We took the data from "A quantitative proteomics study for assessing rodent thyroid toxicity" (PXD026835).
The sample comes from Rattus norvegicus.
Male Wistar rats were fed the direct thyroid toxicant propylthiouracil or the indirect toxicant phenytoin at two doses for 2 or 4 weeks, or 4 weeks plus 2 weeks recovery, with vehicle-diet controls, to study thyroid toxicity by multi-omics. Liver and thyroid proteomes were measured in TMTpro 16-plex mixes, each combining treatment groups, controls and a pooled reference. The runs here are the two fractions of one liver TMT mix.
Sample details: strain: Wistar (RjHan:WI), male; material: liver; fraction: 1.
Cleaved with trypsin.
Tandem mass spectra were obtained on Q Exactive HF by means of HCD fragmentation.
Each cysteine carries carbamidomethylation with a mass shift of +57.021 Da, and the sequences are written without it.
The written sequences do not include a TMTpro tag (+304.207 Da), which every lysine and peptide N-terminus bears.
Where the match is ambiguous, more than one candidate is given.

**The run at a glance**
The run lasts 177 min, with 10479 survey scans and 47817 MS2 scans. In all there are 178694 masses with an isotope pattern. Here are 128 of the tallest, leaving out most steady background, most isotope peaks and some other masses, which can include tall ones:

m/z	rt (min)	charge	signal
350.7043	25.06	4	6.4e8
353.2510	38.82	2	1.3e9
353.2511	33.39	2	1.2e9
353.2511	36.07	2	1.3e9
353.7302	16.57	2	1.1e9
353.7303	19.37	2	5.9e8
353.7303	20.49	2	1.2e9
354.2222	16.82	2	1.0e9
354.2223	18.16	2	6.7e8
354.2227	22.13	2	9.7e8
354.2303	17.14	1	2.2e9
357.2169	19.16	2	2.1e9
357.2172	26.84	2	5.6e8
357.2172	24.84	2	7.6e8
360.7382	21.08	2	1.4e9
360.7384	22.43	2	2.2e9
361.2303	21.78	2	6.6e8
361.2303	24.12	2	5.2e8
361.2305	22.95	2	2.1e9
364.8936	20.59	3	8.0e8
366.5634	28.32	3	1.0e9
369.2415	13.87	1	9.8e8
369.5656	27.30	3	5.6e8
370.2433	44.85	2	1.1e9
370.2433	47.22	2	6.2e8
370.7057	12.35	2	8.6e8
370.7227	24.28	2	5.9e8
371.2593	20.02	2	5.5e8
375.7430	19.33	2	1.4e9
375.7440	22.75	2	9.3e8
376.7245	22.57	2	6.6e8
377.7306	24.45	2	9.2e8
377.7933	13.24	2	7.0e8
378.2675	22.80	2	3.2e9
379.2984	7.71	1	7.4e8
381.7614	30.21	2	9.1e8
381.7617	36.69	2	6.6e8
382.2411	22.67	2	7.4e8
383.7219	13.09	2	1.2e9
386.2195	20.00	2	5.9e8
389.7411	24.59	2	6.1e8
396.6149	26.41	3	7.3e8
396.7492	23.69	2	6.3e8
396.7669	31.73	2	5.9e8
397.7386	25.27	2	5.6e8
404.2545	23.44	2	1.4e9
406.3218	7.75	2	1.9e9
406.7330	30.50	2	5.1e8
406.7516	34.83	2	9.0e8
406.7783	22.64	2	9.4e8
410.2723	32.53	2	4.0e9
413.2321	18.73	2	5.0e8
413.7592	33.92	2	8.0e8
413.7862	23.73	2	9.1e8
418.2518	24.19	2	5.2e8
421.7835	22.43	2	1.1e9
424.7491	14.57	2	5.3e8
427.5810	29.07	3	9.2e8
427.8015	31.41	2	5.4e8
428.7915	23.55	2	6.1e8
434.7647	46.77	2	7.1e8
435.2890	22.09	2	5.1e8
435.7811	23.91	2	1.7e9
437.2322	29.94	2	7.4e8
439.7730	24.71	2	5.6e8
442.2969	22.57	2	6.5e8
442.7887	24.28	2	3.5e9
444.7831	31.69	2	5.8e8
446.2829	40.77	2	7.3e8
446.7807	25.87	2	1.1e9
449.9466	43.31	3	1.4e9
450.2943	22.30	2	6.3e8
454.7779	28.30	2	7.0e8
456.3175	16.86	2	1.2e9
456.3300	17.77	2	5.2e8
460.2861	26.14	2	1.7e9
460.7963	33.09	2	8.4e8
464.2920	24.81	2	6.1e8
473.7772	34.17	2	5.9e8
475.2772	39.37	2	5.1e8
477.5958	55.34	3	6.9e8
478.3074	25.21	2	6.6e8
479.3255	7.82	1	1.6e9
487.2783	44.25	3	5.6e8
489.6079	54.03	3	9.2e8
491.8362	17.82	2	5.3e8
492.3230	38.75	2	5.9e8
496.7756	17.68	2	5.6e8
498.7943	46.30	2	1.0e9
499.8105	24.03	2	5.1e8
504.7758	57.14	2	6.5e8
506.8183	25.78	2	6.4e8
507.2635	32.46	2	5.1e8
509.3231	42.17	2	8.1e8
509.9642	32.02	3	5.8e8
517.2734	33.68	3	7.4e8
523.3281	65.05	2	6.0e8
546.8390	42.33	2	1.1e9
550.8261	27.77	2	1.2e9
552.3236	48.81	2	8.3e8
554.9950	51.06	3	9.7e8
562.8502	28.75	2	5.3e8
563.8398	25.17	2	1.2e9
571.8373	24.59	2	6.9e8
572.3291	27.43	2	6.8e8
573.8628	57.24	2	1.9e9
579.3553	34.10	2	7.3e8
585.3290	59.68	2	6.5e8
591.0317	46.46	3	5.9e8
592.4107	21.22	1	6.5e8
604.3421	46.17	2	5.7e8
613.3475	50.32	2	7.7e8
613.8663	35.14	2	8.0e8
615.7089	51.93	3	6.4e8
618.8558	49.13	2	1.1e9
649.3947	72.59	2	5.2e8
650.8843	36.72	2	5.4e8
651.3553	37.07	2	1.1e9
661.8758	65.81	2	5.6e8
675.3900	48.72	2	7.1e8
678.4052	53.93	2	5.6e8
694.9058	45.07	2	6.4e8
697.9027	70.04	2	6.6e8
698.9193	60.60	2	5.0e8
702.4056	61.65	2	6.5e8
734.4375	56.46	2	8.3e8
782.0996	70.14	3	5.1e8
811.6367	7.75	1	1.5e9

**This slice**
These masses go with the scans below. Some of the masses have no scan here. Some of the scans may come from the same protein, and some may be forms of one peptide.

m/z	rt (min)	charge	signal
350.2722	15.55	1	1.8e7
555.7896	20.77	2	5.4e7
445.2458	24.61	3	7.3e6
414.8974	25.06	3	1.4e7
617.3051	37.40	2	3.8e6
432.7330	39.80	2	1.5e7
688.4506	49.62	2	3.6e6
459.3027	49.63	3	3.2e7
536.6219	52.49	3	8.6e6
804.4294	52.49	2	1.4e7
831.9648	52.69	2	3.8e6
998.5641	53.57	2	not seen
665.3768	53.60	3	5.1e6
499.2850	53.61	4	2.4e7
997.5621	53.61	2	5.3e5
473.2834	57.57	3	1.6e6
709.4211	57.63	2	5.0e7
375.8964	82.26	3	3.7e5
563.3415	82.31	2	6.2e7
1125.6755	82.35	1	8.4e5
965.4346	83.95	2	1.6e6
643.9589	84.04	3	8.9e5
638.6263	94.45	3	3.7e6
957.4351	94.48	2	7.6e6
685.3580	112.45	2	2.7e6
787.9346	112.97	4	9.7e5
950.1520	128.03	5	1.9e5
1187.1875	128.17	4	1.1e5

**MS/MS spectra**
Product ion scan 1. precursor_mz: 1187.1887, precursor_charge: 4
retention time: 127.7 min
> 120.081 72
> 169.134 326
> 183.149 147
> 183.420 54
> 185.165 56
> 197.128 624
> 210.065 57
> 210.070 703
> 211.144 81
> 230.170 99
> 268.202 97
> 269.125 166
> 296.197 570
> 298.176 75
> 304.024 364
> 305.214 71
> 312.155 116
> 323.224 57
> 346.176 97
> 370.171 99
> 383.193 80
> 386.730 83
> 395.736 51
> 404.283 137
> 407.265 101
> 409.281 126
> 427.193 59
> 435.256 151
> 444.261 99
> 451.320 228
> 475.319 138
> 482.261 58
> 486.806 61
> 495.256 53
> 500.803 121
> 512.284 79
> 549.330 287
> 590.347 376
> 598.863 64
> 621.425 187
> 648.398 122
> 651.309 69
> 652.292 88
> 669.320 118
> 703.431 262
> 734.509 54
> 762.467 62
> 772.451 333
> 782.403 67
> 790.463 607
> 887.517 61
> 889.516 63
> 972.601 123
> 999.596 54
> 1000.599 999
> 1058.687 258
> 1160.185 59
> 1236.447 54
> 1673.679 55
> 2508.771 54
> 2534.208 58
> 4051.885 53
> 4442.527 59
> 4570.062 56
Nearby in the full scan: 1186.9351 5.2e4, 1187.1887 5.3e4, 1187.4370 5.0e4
Assigned peaks: 451.320 [y1 +K], 621.425 [y3 +GL], 734.509 [y4 +I], 1058.687 [y7 +PNI], 762.467 [y11++], 404.283 [b1 +V], 475.319 [b2 +A], 590.347 [b3 +D], 703.431 [b4 +L], 790.463 [b5 +S], 887.517 [b6 +P], 1000.599 [b7 +I], 772.451 [b5-H2O], 972.601 [a7], 269.125 [internal PGN], 296.197 [internal PVV], 298.176 [internal LSP], 312.155 [internal PVD], 370.171 [internal PGNT], 383.193 [internal PVDA], 407.265 [internal PIPV], 409.281 [internal IPVV], 427.193 [internal PGNTG], 482.261 [internal PVDAV], 305.214 [tag ion]
Call: VADLSPIPVVLYSVPGNTGLELPVDAVVTLSQHPNIIGLK isolated at M+2
Confidence: 90%
Source protein: 4-hydroxy-2-oxoglutarate aldolase, mitochondrial (Hoga1, A6JHA2)

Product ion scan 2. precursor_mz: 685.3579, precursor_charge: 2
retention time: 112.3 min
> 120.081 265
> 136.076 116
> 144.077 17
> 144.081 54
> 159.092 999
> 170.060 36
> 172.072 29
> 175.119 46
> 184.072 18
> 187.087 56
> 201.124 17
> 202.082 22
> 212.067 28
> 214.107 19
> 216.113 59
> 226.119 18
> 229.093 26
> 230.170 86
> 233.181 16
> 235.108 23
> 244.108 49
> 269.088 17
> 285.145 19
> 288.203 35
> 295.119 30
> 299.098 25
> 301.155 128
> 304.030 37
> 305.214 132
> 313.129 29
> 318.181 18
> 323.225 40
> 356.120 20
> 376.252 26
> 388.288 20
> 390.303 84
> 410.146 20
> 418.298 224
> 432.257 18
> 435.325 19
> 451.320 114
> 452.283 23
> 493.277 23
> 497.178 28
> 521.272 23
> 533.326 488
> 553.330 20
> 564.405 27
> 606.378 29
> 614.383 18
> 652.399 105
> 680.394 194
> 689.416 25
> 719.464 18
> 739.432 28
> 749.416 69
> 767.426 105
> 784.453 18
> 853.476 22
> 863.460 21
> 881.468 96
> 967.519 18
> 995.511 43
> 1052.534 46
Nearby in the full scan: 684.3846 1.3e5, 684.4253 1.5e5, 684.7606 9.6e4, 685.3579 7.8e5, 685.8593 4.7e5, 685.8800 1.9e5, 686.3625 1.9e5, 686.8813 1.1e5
Assigned peaks: 318.181 [y2 +WL], 418.298 [b1 +L], 533.326 [b2 +D], 680.394 [b3 +F], 767.426 [b4 +S], 881.468 [b5 +N], 995.511 [b6 +N], 1052.534 [b7 +G], 749.416 [b4-H2O], 863.460 [b5-H2O], 390.303 [a1], 652.399 [a3], 739.432 [a4], 853.476 [a5], 967.519 [a6], 144.077 [internal NG-CO], 172.072 [internal NG], 184.072 [internal SN-H2O], 202.082 [internal SN], 216.113 [internal GW-CO], 229.093 [internal NN], 235.108 [internal FS], 244.108 [internal GW], 120.081 [F immonium], 159.092 [W immonium], 305.214 [tag ion]
Call: LDFSNNGWL
Confidence: 99%
Source protein: 4-hydroxy-2-oxoglutarate aldolase, mitochondrial (Hoga1, A6JHA2)

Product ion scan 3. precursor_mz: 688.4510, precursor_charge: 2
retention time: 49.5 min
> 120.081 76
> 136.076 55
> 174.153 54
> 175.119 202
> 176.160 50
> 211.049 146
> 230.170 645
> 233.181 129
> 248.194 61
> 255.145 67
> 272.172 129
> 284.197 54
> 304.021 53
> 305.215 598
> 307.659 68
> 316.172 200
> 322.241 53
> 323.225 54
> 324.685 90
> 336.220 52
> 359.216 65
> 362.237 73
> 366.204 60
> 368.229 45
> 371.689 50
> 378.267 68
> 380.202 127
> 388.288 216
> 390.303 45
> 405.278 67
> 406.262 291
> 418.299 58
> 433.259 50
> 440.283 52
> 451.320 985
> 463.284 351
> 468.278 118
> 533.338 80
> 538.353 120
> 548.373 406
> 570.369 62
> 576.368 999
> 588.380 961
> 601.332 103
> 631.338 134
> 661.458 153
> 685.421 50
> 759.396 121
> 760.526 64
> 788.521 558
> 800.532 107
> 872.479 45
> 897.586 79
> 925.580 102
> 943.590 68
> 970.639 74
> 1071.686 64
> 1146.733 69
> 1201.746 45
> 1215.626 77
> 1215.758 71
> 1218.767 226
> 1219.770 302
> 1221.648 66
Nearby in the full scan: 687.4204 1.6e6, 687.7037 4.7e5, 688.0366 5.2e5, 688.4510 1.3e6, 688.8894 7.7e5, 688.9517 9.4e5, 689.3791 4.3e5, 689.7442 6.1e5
Assigned peaks: 451.320 [y1 +K], 588.380 [y2 +H], 800.532 [y4 +IV], 970.639 [y6 +GL], 406.262 [b1 +T], 463.284 [b2 +G], 576.368 [b3 +L], 788.521 [b5 +IV], 925.580 [b6 +H], 570.369 [y2-H2O], 378.267 [a1], 548.373 [a3], 760.526 [a5], 897.586 [a6], 284.197 [internal GLI], 305.215 [tag ion]
Call: TGLIVHK
Confidence: 95%
Source protein: 4-hydroxy-2-oxoglutarate aldolase, mitochondrial (Hoga1, A6JHA2)

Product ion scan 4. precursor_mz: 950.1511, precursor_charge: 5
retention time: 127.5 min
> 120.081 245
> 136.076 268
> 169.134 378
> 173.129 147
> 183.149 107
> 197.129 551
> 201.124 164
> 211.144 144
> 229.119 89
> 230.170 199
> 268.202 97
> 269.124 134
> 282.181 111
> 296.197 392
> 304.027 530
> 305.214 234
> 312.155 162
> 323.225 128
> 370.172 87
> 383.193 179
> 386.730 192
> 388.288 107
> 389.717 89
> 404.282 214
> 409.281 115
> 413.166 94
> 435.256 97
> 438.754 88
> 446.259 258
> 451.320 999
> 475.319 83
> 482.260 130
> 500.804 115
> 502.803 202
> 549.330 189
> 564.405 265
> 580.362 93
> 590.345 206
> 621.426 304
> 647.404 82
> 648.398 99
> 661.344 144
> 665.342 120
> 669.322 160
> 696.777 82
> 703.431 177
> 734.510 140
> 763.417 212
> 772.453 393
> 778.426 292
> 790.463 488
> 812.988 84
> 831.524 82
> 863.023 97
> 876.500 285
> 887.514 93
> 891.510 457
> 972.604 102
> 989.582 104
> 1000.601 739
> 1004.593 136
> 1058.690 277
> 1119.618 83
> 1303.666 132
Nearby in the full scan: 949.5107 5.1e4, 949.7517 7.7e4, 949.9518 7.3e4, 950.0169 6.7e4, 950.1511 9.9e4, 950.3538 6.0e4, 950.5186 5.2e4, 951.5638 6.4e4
Assigned peaks: 451.320 [y1 +K], 564.405 [y2 +L], 621.426 [y3 +G], 734.510 [y4 +I], 1058.690 [y7 +PNI], 812.988 [y12++], 404.282 [b1 +V], 475.319 [b2 +A], 590.345 [b3 +D], 703.431 [b4 +L], 790.463 [b5 +S], 887.514 [b6 +P], 1000.601 [b7 +I], 772.453 [b5-H2O], 972.604 [a7], 269.124 [internal PGN], 296.197 [internal PVV], 312.155 [internal PVD], 370.172 [internal PGNT], 383.193 [internal PVDA], 409.281 [internal IPVV], 482.260 [internal PVDAV], 136.076 [Y immonium], 305.214 [tag ion]
Call: VADLSPIPVVLYSVPGNTGLELPVDAVVTLSQHPNIIGLK isolated at M+3
Confidence: 80%
Also possible: VADLSPIPVVLYSVPGN[Deamidated]TGLELPVDAVVTLSQHPNIIGLK isolated at M+2 [10%]
The extra dalton could be deamidation or an isotope peak.
Source protein: 4-hydroxy-2-oxoglutarate aldolase, mitochondrial (Hoga1, A6JHA2)

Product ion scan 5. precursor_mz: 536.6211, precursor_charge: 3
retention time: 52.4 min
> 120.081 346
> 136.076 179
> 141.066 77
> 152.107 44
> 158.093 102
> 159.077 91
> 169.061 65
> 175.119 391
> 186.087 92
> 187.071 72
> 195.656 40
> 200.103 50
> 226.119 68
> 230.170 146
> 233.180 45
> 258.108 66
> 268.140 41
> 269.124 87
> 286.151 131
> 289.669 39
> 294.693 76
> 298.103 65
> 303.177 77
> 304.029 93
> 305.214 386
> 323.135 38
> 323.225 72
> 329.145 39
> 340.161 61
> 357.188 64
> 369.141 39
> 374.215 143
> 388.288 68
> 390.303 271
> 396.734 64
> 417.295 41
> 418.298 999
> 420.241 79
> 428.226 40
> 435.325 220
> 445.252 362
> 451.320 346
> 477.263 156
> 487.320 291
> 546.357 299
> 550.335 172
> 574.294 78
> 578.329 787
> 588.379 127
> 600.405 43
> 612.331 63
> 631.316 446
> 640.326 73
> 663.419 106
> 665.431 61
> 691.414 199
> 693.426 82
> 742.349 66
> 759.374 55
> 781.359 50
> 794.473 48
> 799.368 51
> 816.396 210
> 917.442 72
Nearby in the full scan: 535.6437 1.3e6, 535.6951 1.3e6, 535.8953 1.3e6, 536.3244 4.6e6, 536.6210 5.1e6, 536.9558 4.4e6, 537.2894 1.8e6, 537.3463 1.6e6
Assigned peaks: 175.119 [y1 +R], 303.177 [y2 +Q], 374.215 [y3 +A], 445.252 [y4 +A], 574.294 [y5 +E], 631.316 [y6 +G], 759.374 [y7 +Q], 816.396 [y8 +G], 917.442 [y9 +T], 418.298 [b1 +L], 578.329 [b2 +C], 691.414 [b3 +L], 158.093 [y1-NH3], 286.151 [y2-NH3], 357.188 [y3-NH3], 428.226 [y4-NH3], 742.349 [y7-NH3], 799.368 [y8-NH3], 390.303 [a1], 550.335 [a2], 663.419 [a3], 141.066 [internal TG-H2O], 159.077 [internal TG], 169.061 [internal GE-H2O], 186.087 [internal GQ], 187.071 [internal GE], 200.103 [internal AQ], 258.108 [internal GEA], 329.145 [internal GEAA], 305.214 [tag ion]
Call: LCLTGQGEAAQR
Confidence: 99%
Source protein: 4-hydroxy-2-oxoglutarate aldolase, mitochondrial (Hoga1, A6JHA2)

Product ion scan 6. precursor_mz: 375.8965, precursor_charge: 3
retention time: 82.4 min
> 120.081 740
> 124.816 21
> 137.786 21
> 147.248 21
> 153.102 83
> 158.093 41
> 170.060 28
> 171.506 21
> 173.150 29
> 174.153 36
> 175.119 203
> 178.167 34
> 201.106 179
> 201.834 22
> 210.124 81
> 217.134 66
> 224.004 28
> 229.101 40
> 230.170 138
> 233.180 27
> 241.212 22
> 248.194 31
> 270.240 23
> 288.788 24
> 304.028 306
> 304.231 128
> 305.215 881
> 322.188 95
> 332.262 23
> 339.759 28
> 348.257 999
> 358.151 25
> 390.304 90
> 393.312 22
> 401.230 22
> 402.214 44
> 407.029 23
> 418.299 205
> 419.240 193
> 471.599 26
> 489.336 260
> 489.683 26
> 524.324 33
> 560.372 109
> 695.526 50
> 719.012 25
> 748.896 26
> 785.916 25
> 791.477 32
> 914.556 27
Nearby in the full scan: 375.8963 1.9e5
Assigned peaks: 175.119 [y1 +R], 322.188 [y2 +F], 419.240 [y3 +P], 210.124 [y3++], 418.299 [b1 +L], 489.336 [b2 +A], 560.372 [b3 +A], 158.093 [y1-NH3], 401.230 [y3-H2O], 402.214 [y3-NH3], 390.304 [a1], 120.081 [F immonium], 305.215 [tag ion]
Call: LAAFPFR
Confidence: 99%
Source protein: 4-hydroxy-2-oxoglutarate aldolase, mitochondrial (Hoga1, A6JHA2)

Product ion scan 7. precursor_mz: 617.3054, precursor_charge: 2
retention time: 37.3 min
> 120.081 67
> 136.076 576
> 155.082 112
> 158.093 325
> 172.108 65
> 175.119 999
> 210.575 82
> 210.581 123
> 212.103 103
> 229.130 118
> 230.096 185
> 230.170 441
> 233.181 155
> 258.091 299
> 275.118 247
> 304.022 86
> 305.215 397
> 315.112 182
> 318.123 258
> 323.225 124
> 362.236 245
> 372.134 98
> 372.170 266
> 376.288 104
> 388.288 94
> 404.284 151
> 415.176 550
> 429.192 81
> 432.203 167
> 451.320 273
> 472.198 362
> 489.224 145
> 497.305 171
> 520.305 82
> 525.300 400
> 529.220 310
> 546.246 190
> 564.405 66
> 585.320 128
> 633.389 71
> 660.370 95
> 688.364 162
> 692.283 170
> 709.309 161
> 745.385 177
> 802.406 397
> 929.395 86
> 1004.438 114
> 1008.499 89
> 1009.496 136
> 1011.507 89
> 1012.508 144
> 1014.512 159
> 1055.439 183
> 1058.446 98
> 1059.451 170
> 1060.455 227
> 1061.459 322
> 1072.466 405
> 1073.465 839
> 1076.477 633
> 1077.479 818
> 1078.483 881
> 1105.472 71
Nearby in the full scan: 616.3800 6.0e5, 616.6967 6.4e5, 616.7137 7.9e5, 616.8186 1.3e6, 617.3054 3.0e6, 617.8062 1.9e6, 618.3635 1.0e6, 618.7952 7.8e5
Assigned peaks: 175.119 [y1 +R], 432.203 [y3 +PC], 489.224 [y4 +G], 546.246 [y5 +G], 709.309 [y6 +Y], 362.236 [b1 +G], 525.300 [b2 +Y], 688.364 [b3 +Y], 745.385 [b4 +G], 802.406 [b5 +G], 158.093 [y1-NH3], 318.123 [y2-NH3], 415.176 [y3-NH3], 472.198 [y4-NH3], 529.220 [y5-NH3], 692.283 [y6-NH3], 497.305 [a2], 660.370 [a3], 212.103 [internal GGP], 315.112 [internal GPC], 372.134 [internal GGPC], 136.076 [Y immonium], 305.215 [tag ion]
Call: GYYGGPCR
Confidence: 99%
Source protein: 4-hydroxy-2-oxoglutarate aldolase, mitochondrial (Hoga1, A6JHA2)

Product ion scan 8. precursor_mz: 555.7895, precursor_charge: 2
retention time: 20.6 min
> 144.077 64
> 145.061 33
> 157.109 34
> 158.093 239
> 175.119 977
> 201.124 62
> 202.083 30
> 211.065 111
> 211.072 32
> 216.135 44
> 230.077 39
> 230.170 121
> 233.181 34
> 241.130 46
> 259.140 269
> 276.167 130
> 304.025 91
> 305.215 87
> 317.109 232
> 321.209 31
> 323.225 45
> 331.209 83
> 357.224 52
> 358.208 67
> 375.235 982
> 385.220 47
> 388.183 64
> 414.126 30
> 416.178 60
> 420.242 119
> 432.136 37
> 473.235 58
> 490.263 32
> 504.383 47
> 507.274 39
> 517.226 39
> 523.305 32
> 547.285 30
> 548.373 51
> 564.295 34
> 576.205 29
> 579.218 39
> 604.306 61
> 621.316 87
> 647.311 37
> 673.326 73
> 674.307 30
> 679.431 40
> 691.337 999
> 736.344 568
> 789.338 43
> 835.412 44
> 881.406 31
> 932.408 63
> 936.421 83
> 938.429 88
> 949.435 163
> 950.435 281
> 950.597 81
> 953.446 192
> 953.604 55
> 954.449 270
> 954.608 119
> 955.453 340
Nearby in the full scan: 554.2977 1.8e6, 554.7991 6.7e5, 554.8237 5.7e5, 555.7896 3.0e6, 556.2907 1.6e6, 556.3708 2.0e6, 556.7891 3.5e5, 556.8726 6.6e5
Assigned peaks: 175.119 [y1 +R], 276.167 [y2 +T], 375.235 [y3 +V], 490.263 [y4 +D], 547.285 [y5 +G], 604.306 [y6 +G], 691.337 [y7 +S], 420.242 [b1 +D], 507.274 [b2 +S], 564.295 [b3 +G], 621.316 [b4 +G], 736.344 [b5 +D], 835.412 [b6 +V], 157.109 [y1-H2O], 158.093 [y1-NH3], 259.140 [y2-NH3], 357.224 [y3-H2O], 358.208 [y3-NH3], 473.235 [y4-NH3], 673.326 [y7-H2O], 674.307 [y7-NH3], 145.061 [internal SG], 201.124 [internal VT], 202.083 [internal SGG], 230.077 [internal GGD], 317.109 [internal SGGD], 305.215 [tag ion]
Call: DSGGDVTR
Confidence: 99%
Source protein: 4-hydroxy-2-oxoglutarate aldolase, mitochondrial (Hoga1, A6JHA2)

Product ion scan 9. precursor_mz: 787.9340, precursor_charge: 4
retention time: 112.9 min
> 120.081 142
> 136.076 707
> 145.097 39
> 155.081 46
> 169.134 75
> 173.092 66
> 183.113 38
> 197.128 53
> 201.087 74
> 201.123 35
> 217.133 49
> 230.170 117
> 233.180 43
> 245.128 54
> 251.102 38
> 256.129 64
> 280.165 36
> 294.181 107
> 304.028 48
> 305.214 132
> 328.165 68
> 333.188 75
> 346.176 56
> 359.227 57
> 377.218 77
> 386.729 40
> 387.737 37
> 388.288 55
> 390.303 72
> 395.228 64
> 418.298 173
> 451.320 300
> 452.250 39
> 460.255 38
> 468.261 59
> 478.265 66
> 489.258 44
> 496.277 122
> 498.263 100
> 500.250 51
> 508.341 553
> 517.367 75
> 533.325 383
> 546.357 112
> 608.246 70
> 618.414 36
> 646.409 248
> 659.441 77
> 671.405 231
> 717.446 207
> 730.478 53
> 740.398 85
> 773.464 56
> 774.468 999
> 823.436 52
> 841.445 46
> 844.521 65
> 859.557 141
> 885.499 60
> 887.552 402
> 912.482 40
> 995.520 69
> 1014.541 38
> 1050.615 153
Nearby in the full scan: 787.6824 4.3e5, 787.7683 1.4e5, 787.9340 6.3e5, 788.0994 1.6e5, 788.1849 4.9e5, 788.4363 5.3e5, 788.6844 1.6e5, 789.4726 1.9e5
Assigned peaks: 451.320 [y1 +K], 508.341 [y2 +G], 671.405 [y3 +Y], 885.499 [y5 +VD], 1014.541 [y6 +E], 418.298 [b1 +I], 533.325 [b2 +D], 646.409 [b3 +I], 717.446 [b4 +A], 774.468 [b5 +G], 887.552 [b6 +I], 1050.615 [b7 +Y], 390.303 [a1], 618.414 [a3], 859.557 [a6], 145.097 [internal TA-CO], 155.081 [internal TA-H2O], 169.134 [internal PV-CO], 173.092 [internal TA], 183.113 [internal VT-H2O], 197.128 [internal PV], 201.087 [internal AE], 201.123 [internal VT], 217.133 [internal PF-CO], 245.128 [internal PF], 294.181 [internal PPV], 328.165 [internal TPF-H2O], 346.176 [internal TPF], 395.228 [internal PPVT], 496.277 [internal PPVTT], 120.081 [F immonium], 136.076 [Y immonium], 305.214 [tag ion]
Call: IDIAGIYPPVTTPFTATAEVDYGK isolated at M+1
Confidence: 99%
Source protein: 4-hydroxy-2-oxoglutarate aldolase, mitochondrial (Hoga1, A6JHA2)

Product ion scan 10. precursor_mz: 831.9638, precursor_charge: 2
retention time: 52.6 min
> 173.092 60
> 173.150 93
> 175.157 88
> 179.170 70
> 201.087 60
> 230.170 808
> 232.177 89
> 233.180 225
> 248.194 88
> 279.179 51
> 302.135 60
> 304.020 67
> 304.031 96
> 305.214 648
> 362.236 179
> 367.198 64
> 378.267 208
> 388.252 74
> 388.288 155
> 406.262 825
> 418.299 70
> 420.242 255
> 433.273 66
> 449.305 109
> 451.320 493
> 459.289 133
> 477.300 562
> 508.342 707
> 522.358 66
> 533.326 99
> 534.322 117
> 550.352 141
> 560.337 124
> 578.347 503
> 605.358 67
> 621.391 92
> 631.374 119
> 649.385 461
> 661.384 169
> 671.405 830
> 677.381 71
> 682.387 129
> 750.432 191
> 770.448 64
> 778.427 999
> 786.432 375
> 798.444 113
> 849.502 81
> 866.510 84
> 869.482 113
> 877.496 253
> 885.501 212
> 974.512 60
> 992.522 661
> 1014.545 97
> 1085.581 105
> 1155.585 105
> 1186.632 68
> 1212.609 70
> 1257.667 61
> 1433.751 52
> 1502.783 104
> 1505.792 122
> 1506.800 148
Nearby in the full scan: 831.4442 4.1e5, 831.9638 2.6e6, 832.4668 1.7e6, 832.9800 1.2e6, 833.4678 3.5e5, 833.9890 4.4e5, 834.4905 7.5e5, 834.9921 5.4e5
Assigned peaks: 451.320 [y1 +K], 508.342 [y2 +G], 671.405 [y3 +Y], 786.432 [y4 +D], 885.501 [y5 +V], 1014.545 [y6 +E], 1085.581 [y7 +A], 1186.632 [y8 +T], 1257.667 [y9 +A], 406.262 [b1 +T], 477.300 [b2 +A], 578.347 [b3 +T], 649.385 [b4 +A], 778.427 [b5 +E], 877.496 [b6 +V], 992.522 [b7 +D], 1155.585 [b8 +Y], 1212.609 [b9 +G], 459.289 [b2-H2O], 560.337 [b3-H2O], 631.374 [b4-H2O], 974.512 [b7-H2O], 378.267 [a1], 449.305 [a2], 550.352 [a3], 621.391 [a4], 750.432 [a5], 849.502 [a6], 173.092 [internal AT], 201.087 [internal AE], 302.135 [internal TAE], 305.214 [tag ion]
Call: TATAEVDYGK
Confidence: 99%
Source protein: 4-hydroxy-2-oxoglutarate aldolase, mitochondrial (Hoga1, A6JHA2)

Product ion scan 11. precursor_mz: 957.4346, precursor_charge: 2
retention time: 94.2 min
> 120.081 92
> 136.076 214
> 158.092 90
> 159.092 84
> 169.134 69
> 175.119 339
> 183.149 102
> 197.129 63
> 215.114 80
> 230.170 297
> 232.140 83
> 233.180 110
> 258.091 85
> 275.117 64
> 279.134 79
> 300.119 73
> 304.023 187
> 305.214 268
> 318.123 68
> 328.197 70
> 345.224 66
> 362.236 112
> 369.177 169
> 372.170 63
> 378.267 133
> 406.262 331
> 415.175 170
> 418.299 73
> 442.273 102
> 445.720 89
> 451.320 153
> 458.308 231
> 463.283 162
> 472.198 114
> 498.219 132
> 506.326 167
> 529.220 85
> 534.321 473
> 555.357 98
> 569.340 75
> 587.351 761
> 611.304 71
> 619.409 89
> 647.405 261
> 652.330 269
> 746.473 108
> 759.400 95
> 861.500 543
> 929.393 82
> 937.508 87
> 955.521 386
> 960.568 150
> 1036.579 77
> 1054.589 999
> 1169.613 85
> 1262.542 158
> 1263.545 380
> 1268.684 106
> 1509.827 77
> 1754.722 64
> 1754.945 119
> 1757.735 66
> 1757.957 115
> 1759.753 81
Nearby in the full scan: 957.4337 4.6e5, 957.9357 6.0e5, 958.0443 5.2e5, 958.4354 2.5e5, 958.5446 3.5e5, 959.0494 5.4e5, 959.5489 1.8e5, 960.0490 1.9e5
Assigned peaks: 175.119 [y1 +R], 929.393 [y8], 1262.542 [y10 +WF], 406.262 [b1 +T], 652.330 [b3 +MD], 158.092 [y1-NH3], 318.123 [y2-NH3], 415.175 [y3-NH3], 472.198 [y4-NH3], 529.220 [y5-NH3], 378.267 [a1], 120.081 [F immonium], 136.076 [Y immonium], 159.092 [W immonium], 305.214 [tag ion]
Call: TMDWFGYYGGPCR
Confidence: 90%
Source protein: 4-hydroxy-2-oxoglutarate aldolase, mitochondrial (Hoga1, A6JHA2)
Probably co-isolated: TGAIVDVPVGDELLGR (2+), giving 232.140 [y2], 345.224 [y3], 458.308 [y4], 463.283 [b2], 534.321 [b3], 587.351 [y5], 647.405 [b4], 746.473 [b5], 759.400 [y7], 861.500 [b6], 955.521 [y9], 960.568 [b7], 1054.589 [y10], 1169.613 [y11], 1268.684 [y12], 1509.827 [y15]

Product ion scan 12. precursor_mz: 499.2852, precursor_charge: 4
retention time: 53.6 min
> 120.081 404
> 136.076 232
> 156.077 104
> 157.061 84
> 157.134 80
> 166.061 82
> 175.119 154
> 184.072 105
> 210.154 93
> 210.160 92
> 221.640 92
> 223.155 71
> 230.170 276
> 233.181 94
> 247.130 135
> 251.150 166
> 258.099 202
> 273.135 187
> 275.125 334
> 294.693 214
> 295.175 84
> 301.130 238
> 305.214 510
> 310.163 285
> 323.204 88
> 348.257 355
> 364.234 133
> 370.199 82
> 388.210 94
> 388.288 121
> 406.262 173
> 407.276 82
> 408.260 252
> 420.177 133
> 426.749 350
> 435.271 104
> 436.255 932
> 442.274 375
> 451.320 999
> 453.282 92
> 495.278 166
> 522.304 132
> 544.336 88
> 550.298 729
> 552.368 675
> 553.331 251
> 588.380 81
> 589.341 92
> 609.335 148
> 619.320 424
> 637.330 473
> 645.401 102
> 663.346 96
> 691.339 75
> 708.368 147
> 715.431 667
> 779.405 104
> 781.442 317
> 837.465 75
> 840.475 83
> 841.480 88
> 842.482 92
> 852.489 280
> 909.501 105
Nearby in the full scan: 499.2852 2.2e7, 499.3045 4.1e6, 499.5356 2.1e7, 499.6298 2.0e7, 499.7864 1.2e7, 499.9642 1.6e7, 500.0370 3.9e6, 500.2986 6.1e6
Assigned peaks: 451.320 [y1 +K], 552.368 [y2 +T], 715.431 [y3 +Y], 852.489 [y4 +H], 426.749 [y4++], 495.278 [y5++ +H], 436.255 [b1 +M], 550.298 [b2 +N], 637.330 [b3 +S], 708.368 [b4 +A], 779.405 [b5 +A], 619.320 [b3-H2O], 691.339 [b4-NH3], 408.260 [a1], 522.304 [a2], 609.335 [a3], 223.155 [internal IH-CO], 247.130 [internal HH-CO], 251.150 [internal IH], 273.135 [internal HY-CO], 275.125 [internal HH], 301.130 [internal HY], 364.234 [internal LIH], 388.210 [internal IHH], 435.271 [internal ALIH], 136.076 [Y immonium], 305.214 [tag ion]
Call: MNSAALIHHYTK
Confidence: 99%
Source protein: 4-hydroxy-2-oxoglutarate aldolase, mitochondrial (Hoga1, A6JHA2)

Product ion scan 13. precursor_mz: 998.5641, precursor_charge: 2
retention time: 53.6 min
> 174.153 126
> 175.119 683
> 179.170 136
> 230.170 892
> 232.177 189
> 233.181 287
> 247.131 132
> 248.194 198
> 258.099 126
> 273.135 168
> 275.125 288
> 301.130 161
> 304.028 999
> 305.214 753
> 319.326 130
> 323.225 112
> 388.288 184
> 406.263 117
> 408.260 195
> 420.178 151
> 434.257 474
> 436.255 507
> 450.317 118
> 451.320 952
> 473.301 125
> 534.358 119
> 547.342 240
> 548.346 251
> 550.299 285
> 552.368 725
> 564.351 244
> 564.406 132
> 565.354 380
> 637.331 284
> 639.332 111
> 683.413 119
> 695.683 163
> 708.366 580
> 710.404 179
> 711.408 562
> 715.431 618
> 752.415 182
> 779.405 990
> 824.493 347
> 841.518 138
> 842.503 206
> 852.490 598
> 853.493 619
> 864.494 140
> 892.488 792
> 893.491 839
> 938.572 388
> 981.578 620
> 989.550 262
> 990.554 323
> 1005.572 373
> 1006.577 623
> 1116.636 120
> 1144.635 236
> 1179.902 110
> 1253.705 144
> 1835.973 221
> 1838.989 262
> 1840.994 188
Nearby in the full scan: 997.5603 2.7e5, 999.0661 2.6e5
Assigned peaks: 451.320 [y1 +K], 552.368 [y2 +T], 715.431 [y3 +Y], 852.490 [y4 +H], 989.550 [y5 +H], 436.255 [b1 +M], 550.299 [b2 +N], 637.331 [b3 +S], 708.366 [b4 +A], 779.405 [b5 +A], 892.488 [b6 +L], 1005.572 [b7 +I], 534.358 [y2-H2O], 408.260 [a1], 864.494 [a6], 305.214 [tag ion], 853.493 [y4 isotope], 893.491 [b6 isotope], 990.554 [y5 isotope], 1006.577 [b7 isotope]
Call: MNSAALIHHYTK isolated at M+2
Confidence: 99%
Source protein: 4-hydroxy-2-oxoglutarate aldolase, mitochondrial (Hoga1, A6JHA2)

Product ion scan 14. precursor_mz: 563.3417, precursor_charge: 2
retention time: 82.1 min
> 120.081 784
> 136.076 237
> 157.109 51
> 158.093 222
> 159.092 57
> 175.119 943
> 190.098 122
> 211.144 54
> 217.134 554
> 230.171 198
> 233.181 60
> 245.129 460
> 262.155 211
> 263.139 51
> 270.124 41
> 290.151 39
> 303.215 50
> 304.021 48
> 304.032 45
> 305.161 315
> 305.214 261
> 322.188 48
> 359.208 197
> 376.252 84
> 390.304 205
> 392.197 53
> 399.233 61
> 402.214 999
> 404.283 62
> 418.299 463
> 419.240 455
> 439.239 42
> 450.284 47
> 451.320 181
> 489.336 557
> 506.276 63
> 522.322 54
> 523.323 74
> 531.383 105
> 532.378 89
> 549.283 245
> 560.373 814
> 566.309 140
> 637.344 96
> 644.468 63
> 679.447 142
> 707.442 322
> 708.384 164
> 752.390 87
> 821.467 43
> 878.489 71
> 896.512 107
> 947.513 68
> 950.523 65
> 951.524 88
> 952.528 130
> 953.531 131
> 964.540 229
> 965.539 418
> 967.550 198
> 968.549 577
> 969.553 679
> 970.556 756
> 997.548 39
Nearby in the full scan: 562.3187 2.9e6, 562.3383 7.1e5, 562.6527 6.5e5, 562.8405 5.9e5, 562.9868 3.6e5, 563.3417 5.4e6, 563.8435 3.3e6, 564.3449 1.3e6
The same neutral mass as scan 6, in a different charge state and at about the same time. Recurring here: scan 6's b1, b2, b3, y1, y2 and y3.
Assigned peaks: 175.119 [y1 +R], 322.188 [y2 +F], 419.240 [y3 +P], 566.309 [y4 +F], 637.344 [y5 +A], 708.384 [y6 +A], 418.299 [b1 +L], 489.336 [b2 +A], 560.373 [b3 +A], 707.442 [b4 +F], 157.109 [y1-H2O], 158.093 [y1-NH3], 305.161 [y2-NH3], 402.214 [y3-NH3], 549.283 [y4-NH3], 390.304 [a1], 532.378 [a3], 679.447 [a4], 217.134 [internal FP-CO], 245.129 [internal FP], 290.151 [internal AAF], 392.197 [internal FPF], 120.081 [F immonium], 305.214 [tag ion]
Call: LAAFPFR
Confidence: 99%
Source protein: 4-hydroxy-2-oxoglutarate aldolase, mitochondrial (Hoga1, A6JHA2)

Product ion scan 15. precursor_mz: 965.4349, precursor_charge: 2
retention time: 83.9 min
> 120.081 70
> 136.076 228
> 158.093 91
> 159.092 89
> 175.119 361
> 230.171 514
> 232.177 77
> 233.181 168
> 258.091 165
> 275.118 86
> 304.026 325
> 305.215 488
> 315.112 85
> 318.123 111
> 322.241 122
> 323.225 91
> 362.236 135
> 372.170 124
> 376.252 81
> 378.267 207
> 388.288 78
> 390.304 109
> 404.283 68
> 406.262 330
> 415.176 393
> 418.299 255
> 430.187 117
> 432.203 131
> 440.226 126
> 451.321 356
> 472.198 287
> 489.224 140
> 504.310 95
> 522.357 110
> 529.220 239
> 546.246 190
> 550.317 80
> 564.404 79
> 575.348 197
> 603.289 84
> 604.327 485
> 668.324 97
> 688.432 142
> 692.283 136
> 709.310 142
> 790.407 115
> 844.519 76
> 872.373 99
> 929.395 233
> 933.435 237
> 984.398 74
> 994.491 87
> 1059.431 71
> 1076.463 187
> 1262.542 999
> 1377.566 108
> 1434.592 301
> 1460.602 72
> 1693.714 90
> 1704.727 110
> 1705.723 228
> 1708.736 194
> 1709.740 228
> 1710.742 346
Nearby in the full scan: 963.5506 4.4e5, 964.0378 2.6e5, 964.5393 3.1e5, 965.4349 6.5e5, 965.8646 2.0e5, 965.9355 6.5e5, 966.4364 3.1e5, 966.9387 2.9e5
Compared with scan 11, the neutral mass is about 16.00 Da heavier. Recurring here: scan 11's b1, y1, y8 and y10. Shifted by that mass: that scan's b3 to 668.324.
Assigned peaks: 175.119 [y1 +R], 432.203 [y3 +PC], 489.224 [y4 +G], 546.246 [y5 +G], 709.310 [y6 +Y], 872.373 [y7 +Y], 929.395 [y8 +G], 1076.463 [y9 +F], 1262.542 [y10 +W], 1377.566 [y11 +D], 406.262 [b1 +T], 668.324 [b3 +M[Oxidation]D], 158.093 [y1-NH3], 318.123 [y2-NH3], 415.176 [y3-NH3], 472.198 [y4-NH3], 529.220 [y5-NH3], 692.283 [y6-NH3], 1059.431 [y9-NH3], 1460.602 [y12-CH4SO], 604.327 [b3-CH4SO], 790.407 [b4-CH4SO], 994.491 [b6-CH4SO], 378.267 [a1], 933.435 [parent-CH4SO++], 258.091 [internal PC], 315.112 [internal GPC], 120.081 [F immonium], 136.076 [Y immonium], 159.092 [W immonium], 305.215 [tag ion]
Call: TM[Oxidation]DWFGYYGGPCR
Confidence: 99%
Source protein: 4-hydroxy-2-oxoglutarate aldolase, mitochondrial (Hoga1, A6JHA2)

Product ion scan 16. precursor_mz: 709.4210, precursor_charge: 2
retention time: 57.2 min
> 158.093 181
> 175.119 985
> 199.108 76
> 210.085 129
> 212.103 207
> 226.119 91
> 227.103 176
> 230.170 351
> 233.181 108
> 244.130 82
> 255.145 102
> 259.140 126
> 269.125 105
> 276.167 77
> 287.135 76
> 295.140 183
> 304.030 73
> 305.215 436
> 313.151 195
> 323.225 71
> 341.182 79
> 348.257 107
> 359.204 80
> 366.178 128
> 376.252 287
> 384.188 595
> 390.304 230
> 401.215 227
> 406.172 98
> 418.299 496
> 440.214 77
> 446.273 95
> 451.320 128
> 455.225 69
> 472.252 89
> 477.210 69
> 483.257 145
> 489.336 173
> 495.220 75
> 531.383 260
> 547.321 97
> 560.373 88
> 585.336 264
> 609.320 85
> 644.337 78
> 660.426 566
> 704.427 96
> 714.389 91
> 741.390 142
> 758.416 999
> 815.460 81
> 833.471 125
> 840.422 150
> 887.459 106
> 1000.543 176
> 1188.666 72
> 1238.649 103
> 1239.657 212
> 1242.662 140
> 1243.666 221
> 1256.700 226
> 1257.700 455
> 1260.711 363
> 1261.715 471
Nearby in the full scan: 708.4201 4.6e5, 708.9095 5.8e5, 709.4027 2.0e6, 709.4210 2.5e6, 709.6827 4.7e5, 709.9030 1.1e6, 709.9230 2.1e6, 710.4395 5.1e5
Assigned peaks: 175.119 [y1 +R], 276.167 [y2 +T], 446.273 [y4 +AV], 547.321 [y5 +T], 758.416 [y7 +PN], 887.459 [y8 +E], 1000.543 [y9 +I], 418.299 [b1 +L], 531.383 [b2 +I], 660.426 [b3 +E], 158.093 [y1-NH3], 259.140 [y2-NH3], 644.337 [y6-NH3], 741.390 [y7-NH3], 390.304 [a1], 269.125 [internal NTA-H2O], 287.135 [internal NTA], 295.140 [internal PNT-H2O], 313.151 [internal PNT], 384.188 [internal PNTA], 483.257 [internal PNTAV], 305.215 [tag ion]
Call: LIEPNTAVTR
Confidence: 99%
Source protein: 4-hydroxy-2-oxoglutarate aldolase, mitochondrial (Hoga1, A6JHA2)

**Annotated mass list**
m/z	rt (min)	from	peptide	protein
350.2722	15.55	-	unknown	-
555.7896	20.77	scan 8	DSGGDVTR	Hoga1
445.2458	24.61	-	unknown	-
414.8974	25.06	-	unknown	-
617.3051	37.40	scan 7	GYYGGPCR	Hoga1
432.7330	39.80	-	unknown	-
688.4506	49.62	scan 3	TGLIVHK	Hoga1
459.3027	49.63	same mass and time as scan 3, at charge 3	TGLIVHK	Hoga1
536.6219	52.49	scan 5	LCLTGQGEAAQR	Hoga1
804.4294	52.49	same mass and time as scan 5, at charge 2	LCLTGQGEAAQR	Hoga1
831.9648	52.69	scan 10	TATAEVDYGK	Hoga1
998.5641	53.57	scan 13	MNSAALIHHYTK isolated at M+2	Hoga1
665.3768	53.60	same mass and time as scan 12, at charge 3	MNSAALIHHYTK	Hoga1
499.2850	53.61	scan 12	MNSAALIHHYTK	Hoga1
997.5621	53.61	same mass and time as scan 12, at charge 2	MNSAALIHHYTK	Hoga1
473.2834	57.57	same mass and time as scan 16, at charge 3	LIEPNTAVTR	Hoga1
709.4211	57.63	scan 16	LIEPNTAVTR	Hoga1
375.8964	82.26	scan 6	LAAFPFR	Hoga1
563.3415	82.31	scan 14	LAAFPFR	Hoga1
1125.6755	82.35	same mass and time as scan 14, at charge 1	LAAFPFR	Hoga1
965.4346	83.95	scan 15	TM[Oxidation]DWFGYYGGPCR	Hoga1
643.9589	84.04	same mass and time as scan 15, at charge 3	TM[Oxidation]DWFGYYGGPCR	Hoga1
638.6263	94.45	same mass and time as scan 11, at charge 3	TMDWFGYYGGPCR	Hoga1
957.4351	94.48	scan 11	TMDWFGYYGGPCR	Hoga1
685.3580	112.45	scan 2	LDFSNNGWL	Hoga1
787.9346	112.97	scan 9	IDIAGIYPPVTTPFTATAEVDYGK isolated at M+1	Hoga1
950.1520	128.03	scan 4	VADLSPIPVVLYSVPGNTGLELPVDAVVTLSQHPNIIGLK isolated at M+3 (uncertain)	Hoga1
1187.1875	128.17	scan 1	VADLSPIPVVLYSVPGNTGLELPVDAVVTLSQHPNIIGLK isolated at M+2	Hoga1

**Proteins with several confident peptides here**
- Scans 1, 2, 3, 4, 5, 6, 7, 8, 9, 10, 11, 12, 13, 14, 15 and 16: 12 peptides of 4-hydroxy-2-oxoglutarate aldolase, mitochondrial (Hoga1, A6JHA2). These scans cover residues 27-50, 58-64, 139-205, 250-261, 266-275, 285-297 and 313-321 of its 321 residues.